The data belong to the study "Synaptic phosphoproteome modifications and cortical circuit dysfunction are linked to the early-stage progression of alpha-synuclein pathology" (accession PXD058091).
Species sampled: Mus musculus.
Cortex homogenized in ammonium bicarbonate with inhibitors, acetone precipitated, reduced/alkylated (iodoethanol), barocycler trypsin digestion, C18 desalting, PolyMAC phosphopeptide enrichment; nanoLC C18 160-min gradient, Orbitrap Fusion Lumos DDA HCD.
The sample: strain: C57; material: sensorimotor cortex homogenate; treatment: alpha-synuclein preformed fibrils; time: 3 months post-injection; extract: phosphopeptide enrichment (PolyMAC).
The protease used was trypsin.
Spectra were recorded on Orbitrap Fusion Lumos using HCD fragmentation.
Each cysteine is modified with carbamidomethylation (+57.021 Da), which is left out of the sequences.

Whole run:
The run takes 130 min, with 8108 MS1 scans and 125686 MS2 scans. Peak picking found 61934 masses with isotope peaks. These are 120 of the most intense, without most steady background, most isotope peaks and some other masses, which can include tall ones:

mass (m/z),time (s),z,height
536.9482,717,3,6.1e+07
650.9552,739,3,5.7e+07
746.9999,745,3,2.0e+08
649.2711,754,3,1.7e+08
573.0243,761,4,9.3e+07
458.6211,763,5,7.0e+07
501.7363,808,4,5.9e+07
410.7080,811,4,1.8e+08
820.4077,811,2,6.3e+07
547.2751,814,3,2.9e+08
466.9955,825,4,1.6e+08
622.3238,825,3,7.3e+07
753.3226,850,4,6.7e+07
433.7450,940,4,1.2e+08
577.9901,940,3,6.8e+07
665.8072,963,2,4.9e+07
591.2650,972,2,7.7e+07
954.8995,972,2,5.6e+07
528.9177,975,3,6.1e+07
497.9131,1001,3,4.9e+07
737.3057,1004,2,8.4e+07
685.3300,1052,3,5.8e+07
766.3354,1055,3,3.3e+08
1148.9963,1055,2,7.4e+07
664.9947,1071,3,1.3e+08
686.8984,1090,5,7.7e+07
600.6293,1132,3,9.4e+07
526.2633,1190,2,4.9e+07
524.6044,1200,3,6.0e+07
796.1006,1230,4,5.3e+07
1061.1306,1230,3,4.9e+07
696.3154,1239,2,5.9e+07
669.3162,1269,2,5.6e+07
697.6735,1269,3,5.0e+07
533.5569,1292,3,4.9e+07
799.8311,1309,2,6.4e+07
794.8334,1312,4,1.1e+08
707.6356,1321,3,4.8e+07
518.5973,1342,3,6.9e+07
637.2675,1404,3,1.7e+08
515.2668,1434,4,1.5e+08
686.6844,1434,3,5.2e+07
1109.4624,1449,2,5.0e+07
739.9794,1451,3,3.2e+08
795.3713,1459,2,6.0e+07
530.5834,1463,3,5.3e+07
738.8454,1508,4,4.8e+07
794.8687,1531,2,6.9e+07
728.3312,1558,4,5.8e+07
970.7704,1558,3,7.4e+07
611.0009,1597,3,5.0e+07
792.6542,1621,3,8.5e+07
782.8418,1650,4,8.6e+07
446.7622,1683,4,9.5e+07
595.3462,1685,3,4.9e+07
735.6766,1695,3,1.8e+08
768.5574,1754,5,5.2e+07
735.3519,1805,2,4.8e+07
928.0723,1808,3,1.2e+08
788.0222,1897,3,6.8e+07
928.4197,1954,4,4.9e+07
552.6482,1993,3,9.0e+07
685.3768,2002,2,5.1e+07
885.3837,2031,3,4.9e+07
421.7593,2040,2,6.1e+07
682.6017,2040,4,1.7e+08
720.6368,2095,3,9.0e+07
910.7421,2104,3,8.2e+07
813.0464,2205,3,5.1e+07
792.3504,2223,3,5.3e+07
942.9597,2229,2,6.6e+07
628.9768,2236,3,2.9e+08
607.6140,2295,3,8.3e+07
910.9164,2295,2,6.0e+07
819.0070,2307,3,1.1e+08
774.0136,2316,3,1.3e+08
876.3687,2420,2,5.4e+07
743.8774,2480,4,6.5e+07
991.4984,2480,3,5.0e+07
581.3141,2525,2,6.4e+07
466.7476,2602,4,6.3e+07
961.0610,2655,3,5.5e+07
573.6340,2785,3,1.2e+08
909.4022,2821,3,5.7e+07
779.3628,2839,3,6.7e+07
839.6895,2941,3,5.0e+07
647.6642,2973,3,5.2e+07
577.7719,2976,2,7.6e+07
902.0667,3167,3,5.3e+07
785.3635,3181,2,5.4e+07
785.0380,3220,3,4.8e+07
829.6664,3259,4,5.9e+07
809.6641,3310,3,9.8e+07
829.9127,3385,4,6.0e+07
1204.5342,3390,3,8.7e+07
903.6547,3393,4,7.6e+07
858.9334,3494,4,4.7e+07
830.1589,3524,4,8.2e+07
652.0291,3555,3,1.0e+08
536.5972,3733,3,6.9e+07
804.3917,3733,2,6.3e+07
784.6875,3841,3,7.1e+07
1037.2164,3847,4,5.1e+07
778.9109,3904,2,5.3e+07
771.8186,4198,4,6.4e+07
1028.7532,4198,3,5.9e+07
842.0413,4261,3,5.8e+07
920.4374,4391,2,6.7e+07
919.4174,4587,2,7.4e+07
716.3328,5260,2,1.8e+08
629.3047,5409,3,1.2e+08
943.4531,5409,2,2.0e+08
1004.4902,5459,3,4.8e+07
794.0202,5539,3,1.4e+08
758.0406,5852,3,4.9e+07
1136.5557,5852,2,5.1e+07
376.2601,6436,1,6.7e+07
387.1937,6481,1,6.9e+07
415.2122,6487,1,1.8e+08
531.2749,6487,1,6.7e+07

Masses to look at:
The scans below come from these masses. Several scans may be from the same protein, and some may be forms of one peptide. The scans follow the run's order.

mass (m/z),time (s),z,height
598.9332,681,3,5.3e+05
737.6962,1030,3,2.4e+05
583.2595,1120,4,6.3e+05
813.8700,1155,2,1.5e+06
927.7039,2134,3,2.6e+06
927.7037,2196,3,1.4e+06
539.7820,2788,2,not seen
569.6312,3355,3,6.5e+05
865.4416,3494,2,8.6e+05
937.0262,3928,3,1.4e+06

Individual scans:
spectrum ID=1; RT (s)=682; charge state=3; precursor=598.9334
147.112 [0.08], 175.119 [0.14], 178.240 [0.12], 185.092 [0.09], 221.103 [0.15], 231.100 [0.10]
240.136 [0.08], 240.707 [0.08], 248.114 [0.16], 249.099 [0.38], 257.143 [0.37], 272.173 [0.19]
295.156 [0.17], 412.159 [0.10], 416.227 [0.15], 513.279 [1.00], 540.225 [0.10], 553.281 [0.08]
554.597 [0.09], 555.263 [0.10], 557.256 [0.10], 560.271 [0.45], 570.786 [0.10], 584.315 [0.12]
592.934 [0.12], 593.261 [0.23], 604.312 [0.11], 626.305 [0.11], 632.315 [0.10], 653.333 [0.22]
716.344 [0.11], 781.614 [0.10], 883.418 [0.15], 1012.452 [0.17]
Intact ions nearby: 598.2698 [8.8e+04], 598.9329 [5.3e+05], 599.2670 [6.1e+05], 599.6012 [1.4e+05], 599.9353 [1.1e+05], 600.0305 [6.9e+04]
Peak identities:
y1 175.12
y2 272.17
y4 416.23
y5 513.28
y5²⁺ 257.14
y6 584.32
y7-H3PO4 653.33
y9-H3PO4 883.42
y11-H3PO4²⁺ 570.79
y13-H3PO4²⁺ 716.34
b2-H2O 248.11
b2-NH3 249.10
b3-NH3 412.16
b4-NH3 540.23
parent-H2O³⁺ 592.93
parent-NH3³⁺ 593.26
int. SP 185.09
int. ET 231.10
Candidate: QHYQKETES[Phospho]APGSPR, probability 0.95

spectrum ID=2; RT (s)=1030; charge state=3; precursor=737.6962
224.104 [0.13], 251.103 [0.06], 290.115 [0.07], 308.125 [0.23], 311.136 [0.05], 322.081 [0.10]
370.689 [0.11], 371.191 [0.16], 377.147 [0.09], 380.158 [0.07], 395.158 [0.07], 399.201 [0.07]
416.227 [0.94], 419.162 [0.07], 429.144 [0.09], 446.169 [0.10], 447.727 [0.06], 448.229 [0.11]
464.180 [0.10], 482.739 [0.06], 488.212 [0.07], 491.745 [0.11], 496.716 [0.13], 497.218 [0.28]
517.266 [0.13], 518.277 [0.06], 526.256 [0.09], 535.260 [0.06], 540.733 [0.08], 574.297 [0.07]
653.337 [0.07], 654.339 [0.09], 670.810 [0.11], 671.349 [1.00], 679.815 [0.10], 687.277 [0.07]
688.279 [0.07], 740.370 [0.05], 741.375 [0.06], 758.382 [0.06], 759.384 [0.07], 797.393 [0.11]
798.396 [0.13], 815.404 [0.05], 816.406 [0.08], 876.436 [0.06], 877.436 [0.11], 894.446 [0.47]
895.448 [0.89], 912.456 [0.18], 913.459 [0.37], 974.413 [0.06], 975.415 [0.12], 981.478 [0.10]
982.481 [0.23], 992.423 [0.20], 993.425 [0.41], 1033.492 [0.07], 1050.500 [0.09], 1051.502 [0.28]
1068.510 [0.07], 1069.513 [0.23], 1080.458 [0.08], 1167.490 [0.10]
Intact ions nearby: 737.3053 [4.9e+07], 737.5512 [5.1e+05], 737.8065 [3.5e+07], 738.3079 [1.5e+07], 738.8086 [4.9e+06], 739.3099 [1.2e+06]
Peak identities: no assignments
Candidate: unidentified

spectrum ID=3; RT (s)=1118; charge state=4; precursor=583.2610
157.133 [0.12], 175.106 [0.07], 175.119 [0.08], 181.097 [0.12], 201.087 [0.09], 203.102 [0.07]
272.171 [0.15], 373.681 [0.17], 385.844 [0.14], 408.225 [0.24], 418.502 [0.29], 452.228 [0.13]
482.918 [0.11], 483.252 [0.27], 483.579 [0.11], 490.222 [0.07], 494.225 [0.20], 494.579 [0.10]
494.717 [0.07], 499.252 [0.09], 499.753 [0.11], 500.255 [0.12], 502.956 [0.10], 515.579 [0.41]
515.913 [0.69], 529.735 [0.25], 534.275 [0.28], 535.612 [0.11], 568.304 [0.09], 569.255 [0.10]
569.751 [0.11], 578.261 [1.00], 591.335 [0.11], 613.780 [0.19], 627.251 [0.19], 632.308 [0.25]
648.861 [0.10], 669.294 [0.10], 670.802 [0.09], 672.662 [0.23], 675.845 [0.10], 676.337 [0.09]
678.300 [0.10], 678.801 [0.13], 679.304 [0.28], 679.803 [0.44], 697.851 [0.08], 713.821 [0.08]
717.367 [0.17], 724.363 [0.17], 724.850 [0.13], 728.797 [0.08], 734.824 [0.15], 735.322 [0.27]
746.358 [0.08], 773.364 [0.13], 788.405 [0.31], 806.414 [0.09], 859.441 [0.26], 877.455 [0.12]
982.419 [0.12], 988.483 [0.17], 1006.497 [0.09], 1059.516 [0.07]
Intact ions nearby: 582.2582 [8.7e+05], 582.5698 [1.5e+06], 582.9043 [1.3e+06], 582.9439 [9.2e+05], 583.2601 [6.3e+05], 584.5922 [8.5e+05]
Peak identities:
y1 175.12
y7 746.36
y7²⁺ 373.68
y12²⁺ 627.25
y12³⁺ 418.50
b8 806.41
b9 877.46
b10 1006.50
b15²⁺ 735.32
y11-H3PO4²⁺ 529.74
y12-H3PO4²⁺ 578.26
y13-H3PO4²⁺ 613.78
y14-H3PO4²⁺ 678.30
y15-H3PO4²⁺ 713.82
b4-H2O 452.23
b7-H2O 717.37
b8-H2O 788.41
b9-H2O 859.44
b10-H2O 988.48
b11-H2O 1059.52
int. PPAAA 408.23
y14-H3PO4²⁺ iso1 678.80
Candidate: ESPRPPAAAEAPAGS[Phospho]DGEDGGRR, probability 0.90

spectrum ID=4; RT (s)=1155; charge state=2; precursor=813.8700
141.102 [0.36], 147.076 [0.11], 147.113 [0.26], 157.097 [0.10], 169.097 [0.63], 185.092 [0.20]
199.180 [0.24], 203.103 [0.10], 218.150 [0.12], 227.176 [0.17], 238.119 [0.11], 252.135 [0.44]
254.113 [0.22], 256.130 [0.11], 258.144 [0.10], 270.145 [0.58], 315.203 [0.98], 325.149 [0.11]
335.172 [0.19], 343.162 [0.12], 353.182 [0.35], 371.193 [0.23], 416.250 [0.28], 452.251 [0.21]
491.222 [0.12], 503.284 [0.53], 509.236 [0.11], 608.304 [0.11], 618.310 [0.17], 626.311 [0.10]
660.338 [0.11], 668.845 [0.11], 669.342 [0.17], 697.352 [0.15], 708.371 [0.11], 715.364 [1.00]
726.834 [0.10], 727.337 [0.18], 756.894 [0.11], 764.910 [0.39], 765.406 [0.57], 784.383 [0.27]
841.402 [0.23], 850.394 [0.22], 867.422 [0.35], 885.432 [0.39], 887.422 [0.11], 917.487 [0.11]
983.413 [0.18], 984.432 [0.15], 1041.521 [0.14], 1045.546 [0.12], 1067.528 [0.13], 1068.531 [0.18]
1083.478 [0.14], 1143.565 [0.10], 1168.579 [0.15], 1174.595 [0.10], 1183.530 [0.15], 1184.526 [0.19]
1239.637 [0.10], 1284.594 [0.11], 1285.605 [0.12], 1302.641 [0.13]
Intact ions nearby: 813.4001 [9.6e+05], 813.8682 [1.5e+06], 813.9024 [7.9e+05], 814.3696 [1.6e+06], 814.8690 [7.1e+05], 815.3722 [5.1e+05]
Peak identities:
y1 147.11
y4 503.28
y5 618.31
y6 715.36
y10 1183.53
y2-H2O 258.14
y6-H2O 697.35
y7-H3PO4 784.38
y10 iso1 1184.53
Candidate: WPGTTSLS[Phospho]PDQVEK selected as M+2, probability 0.80

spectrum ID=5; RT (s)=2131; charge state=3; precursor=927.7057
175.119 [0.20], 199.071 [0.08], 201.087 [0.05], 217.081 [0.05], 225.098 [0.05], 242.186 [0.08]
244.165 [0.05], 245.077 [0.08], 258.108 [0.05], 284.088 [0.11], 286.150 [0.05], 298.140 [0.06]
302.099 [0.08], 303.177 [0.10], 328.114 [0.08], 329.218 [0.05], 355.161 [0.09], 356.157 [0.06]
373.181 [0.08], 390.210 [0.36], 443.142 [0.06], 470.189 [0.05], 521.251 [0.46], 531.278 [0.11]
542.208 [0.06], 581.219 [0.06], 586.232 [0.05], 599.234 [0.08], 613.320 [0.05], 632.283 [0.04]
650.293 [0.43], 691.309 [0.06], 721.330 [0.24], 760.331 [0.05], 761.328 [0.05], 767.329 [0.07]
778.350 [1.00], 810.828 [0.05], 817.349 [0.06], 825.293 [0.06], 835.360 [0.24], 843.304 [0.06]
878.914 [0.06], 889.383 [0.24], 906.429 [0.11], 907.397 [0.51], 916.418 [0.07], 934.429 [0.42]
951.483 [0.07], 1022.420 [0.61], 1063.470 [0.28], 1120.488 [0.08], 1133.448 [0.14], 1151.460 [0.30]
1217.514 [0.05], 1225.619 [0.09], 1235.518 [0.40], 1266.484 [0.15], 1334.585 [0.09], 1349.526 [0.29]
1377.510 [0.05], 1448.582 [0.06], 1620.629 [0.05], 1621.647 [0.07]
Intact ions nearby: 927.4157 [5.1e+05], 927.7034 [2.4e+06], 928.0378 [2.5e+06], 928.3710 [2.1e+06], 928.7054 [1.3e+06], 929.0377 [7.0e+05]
Peak identities:
y1 175.12
y2 303.18
y3 390.21
y4 521.25
y5 650.29
y6 721.33
y7 778.35
y8 907.40
y9 1022.42
y10 1151.46
y11 1266.48
b2 242.19
b3 329.22
y2-NH3 286.15
y3-NH3 373.18
y5-H2O 632.28
y7-NH3 761.33
y8-H2O 889.38
y10-H2O 1133.45
y12-H2O 1349.53
y15-H2O²⁺ 810.83
b7-H3PO4 760.33
b8-H3PO4 817.35
b9-H3PO4 916.42
b12-H3PO4 1217.51
int. TD-H2O 199.07
int. AE 201.09
int. TD 217.08
int. DE 245.08
int. EGA 258.11
int. EGD-H2O 284.09
int. EGD 302.10
Candidate: KLSS[Phospho]N[Deamidated]CSGVEGDVTDEDEGAEMSQR, probability 0.80; or KLSSNCSGVEGDVT[Phospho]DEDEGAEMSQR selected as M+1, probability 0.10

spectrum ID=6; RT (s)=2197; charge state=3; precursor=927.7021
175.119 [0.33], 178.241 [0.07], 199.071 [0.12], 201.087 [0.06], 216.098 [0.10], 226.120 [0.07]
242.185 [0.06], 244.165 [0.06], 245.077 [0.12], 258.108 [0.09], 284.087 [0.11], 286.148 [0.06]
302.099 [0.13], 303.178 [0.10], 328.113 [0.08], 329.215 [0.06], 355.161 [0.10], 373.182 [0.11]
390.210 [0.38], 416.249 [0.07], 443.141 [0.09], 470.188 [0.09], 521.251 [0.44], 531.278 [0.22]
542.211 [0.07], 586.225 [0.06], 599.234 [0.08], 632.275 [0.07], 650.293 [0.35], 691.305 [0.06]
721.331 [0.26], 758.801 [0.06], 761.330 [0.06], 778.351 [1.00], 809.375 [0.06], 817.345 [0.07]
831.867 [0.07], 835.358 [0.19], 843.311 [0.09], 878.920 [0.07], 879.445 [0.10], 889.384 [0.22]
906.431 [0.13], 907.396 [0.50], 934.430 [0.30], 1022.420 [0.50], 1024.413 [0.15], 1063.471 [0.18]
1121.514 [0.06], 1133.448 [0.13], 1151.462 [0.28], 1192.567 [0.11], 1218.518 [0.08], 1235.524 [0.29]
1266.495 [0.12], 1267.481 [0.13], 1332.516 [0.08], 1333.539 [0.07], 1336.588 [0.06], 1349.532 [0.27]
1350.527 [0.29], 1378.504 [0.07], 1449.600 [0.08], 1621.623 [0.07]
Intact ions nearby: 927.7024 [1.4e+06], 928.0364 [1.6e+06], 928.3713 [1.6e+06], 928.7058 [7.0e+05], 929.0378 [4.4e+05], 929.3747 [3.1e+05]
Peak identities:
y1 175.12
y2 303.18
y3 390.21
y4 521.25
y5 650.29
y6 721.33
y7 778.35
y8 907.40
y9 1022.42
y10 1151.46
y11 1266.50
b2 242.19
b3 329.22
b4 416.25
b5 531.28
b6 691.31
y2-NH3 286.15
y3-NH3 373.18
y5-H2O 632.28
y7-NH3 761.33
y8-H2O 889.38
y10-H2O 1133.45
y12-H2O 1349.53
y12-NH3 1350.53
y15-NH3 1621.62
b8-H3PO4 817.35
int. AE 201.09
int. SQ 216.10
int. DE 245.08
int. EGA 258.11
int. EGD-H2O 284.09
int. EGD 302.10
Candidate: KLSSN[Deamidated]CS[Phospho]GVEGDVTDEDEGAEMSQR, probability 0.90

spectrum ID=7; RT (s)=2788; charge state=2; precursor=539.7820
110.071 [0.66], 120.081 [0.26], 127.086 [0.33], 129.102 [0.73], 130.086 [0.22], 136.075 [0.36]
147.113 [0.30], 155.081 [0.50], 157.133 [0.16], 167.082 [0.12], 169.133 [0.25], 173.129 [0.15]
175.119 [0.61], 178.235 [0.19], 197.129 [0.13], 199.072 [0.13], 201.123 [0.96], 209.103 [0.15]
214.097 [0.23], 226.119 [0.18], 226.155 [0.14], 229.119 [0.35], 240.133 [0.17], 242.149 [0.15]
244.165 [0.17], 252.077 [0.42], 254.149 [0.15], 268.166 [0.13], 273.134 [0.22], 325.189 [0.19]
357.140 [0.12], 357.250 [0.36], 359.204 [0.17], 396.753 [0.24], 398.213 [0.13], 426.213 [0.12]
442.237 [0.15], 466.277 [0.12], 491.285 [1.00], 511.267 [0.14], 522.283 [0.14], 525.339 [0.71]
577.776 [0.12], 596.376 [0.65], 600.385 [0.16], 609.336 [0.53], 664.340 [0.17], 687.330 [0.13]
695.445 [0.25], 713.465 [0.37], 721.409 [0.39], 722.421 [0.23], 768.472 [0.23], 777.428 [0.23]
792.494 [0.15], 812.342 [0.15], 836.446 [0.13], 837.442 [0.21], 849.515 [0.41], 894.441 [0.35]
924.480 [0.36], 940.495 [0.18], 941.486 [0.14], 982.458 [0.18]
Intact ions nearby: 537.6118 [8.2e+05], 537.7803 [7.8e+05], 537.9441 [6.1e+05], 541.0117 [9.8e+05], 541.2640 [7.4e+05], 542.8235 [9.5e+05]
Peak identities:
y1 175.12
y5 609.34
y6 722.42
y7 837.44
y8 924.48
y9²⁺ 511.27
b2 155.08
b4 357.14
a2 127.09
immonium Y 136.08
Candidate: GPSDITGYIR, probability 0.99
Likely co-fragmented peptide: DLGPVAPAPIK [z=2] - y1 147.11, b2 229.12, y3 357.25, y5 525.34, y6 596.38, y7 695.45, y8 792.49, y9 849.52

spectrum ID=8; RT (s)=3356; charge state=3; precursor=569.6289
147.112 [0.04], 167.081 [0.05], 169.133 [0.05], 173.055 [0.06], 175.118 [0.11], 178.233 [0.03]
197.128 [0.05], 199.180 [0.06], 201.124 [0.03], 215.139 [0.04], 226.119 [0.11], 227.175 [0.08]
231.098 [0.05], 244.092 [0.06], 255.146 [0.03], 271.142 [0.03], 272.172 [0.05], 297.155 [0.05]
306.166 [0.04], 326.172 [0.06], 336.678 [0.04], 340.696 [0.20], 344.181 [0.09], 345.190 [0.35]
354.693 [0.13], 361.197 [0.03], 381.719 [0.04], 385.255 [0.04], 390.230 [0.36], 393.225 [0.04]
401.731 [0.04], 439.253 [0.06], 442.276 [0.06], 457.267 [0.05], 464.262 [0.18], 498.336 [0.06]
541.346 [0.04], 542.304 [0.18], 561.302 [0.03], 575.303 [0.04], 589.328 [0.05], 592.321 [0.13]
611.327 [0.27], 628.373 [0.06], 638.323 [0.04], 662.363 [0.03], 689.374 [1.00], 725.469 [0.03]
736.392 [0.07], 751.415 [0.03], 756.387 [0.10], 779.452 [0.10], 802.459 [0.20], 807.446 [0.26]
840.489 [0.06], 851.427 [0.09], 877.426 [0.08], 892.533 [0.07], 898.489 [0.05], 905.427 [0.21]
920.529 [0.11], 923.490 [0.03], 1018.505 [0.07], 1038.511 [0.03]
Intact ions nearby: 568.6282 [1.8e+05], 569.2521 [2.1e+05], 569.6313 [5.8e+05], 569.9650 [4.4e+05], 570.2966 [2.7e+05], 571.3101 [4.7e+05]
Peak identities:
y1 175.12
y3 393.23
y4 464.26
y5 592.32
y6 689.37
y6²⁺ 345.19
y7 802.46
y7²⁺ 401.73
b5 542.30
b8 905.43
b9 1018.51
y6-NH3²⁺ 336.68
b6-H3PO4 611.33
b6-H3PO4²⁺ 306.17
b7-H3PO4²⁺ 354.69
b8-H3PO4 807.45
b9-H3PO4 920.53
a8 877.43
int. PV-CO 169.13
int. PV 197.13
int. PQ 226.12
int. PQA 297.16
Candidate: RLASNS[Phospho]PVLPQAFAR, probability 0.99

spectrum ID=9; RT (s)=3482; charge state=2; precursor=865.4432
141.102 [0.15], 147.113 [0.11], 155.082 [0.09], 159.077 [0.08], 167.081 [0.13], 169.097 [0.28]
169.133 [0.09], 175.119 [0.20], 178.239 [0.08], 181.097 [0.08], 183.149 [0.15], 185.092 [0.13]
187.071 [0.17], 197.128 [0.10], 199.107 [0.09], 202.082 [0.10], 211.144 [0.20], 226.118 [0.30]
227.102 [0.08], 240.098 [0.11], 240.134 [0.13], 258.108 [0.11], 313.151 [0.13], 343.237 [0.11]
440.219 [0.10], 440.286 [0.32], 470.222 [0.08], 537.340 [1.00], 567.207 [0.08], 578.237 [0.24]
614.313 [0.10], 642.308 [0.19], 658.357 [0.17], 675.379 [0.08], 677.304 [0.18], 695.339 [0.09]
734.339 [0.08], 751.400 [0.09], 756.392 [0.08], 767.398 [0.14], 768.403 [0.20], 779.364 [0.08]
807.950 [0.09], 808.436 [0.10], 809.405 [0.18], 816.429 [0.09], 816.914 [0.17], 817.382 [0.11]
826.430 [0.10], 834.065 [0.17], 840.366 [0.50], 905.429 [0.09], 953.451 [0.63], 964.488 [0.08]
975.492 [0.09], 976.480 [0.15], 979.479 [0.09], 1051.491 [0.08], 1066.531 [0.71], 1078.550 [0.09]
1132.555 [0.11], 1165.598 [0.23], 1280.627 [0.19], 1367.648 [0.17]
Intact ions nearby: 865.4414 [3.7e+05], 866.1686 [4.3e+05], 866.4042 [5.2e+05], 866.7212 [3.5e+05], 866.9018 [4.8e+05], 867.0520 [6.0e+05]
Peak identities:
y1 147.11
y3 343.24
y4 440.29
y5 537.34
y9 975.49
b2 211.14
b7 642.31
b9 826.43
a2 183.15
a7 614.31
int. PAG 226.12
int. PAGS 313.15
Candidate: LPAGSSELALSS[Phospho]PPPVK, probability 0.75; or LPAGSSELALS[Phospho]SPPPVK, probability 0.20
The site of the modification is ambiguous.

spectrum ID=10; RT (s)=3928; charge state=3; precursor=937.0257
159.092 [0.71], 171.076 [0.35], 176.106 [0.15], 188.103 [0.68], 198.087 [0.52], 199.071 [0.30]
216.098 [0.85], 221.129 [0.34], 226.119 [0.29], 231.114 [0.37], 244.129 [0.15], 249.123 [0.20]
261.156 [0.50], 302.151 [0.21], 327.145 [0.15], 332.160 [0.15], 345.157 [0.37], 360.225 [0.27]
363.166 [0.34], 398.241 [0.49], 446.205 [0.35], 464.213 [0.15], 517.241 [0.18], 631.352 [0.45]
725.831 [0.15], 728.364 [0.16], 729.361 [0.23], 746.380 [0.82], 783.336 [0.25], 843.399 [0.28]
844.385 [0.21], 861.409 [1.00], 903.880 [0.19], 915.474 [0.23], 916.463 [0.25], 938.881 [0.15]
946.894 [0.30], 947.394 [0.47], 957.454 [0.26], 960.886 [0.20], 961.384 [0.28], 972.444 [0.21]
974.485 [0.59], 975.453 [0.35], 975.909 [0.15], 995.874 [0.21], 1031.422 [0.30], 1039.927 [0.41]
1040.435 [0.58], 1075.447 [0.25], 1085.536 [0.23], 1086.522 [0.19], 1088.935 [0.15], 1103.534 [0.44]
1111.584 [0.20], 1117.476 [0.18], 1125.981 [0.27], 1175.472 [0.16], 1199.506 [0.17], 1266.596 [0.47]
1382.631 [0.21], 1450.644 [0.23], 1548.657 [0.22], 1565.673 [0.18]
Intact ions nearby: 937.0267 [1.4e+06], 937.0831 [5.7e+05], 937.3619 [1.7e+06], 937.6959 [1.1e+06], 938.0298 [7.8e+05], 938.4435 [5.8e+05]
Peak identities:
y2 261.16
y3 360.23
y5 631.35
y6 746.38
y7 861.41
y8 974.49
y9 1103.53
y10 1266.60
b2 216.10
b3 363.17
b4 464.21
y2-NH3 244.13
y6-H2O 728.36
y7-H2O 843.40
y7-NH3 844.39
y12-H3PO4 1450.64
y12-H3PO4²⁺ 725.83
y13-H3PO4 1565.67
y13-H3PO4²⁺ 783.34
y16-H3PO4²⁺ 995.87
b2-H2O 198.09
b2-NH3 199.07
b3-H2O 345.16
b4-H2O 446.21
b5-H2O 517.24
a2 188.10
int. TF-CO 221.13
int. TF-H2O 231.11
int. TF 249.12
immonium W 159.09
Candidate: NTFTAWS[Phospho]EEDS[Phospho]DYEIDDRDVNK, probability 0.99

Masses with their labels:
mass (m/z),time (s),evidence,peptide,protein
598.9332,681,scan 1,QHYQKETES[Phospho]APGSPR,Larp1
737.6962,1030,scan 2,unlabelled,-
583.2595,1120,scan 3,ESPRPPAAAEAPAGS[Phospho]DGEDGGRR,Larp1
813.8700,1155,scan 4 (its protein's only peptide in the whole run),WPGTTSLS[Phospho]PDQVEK selected as M+2 (uncertain),"Lrrc37, if the peptide is right (rests on one peptide)"
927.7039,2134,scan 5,KLSS[Phospho]N[Deamidated]CSGVEGDVTDEDEGAEMSQR (modification uncertain),Plcl2
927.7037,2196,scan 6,KLSSN[Deamidated]CS[Phospho]GVEGDVTDEDEGAEMSQR,Plcl2
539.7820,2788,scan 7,GPSDITGYIR,Plcl2
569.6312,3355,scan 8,RLASNS[Phospho]PVLPQAFAR,Psmd9
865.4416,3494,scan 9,LPAGSSELALSS[Phospho]PPPVK (site uncertain),Rgs12
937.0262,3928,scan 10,NTFTAWS[Phospho]EEDS[Phospho]DYEIDDRDVNK,Larp1

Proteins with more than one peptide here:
- Scans 1, 3 and 10: 3 peptides of La-related protein 1 (Larp1, Q6ZQ58). These scans cover residues 67-89, 486-500 and 598-619 of its 1072 residues.
- Scans 5, 6 and 7: 2 peptides of Inactive phospholipase C-like protein 2 (Plcl2, Q8K394). These scans cover residues 453-462 and 572-596 of its 1128 residues.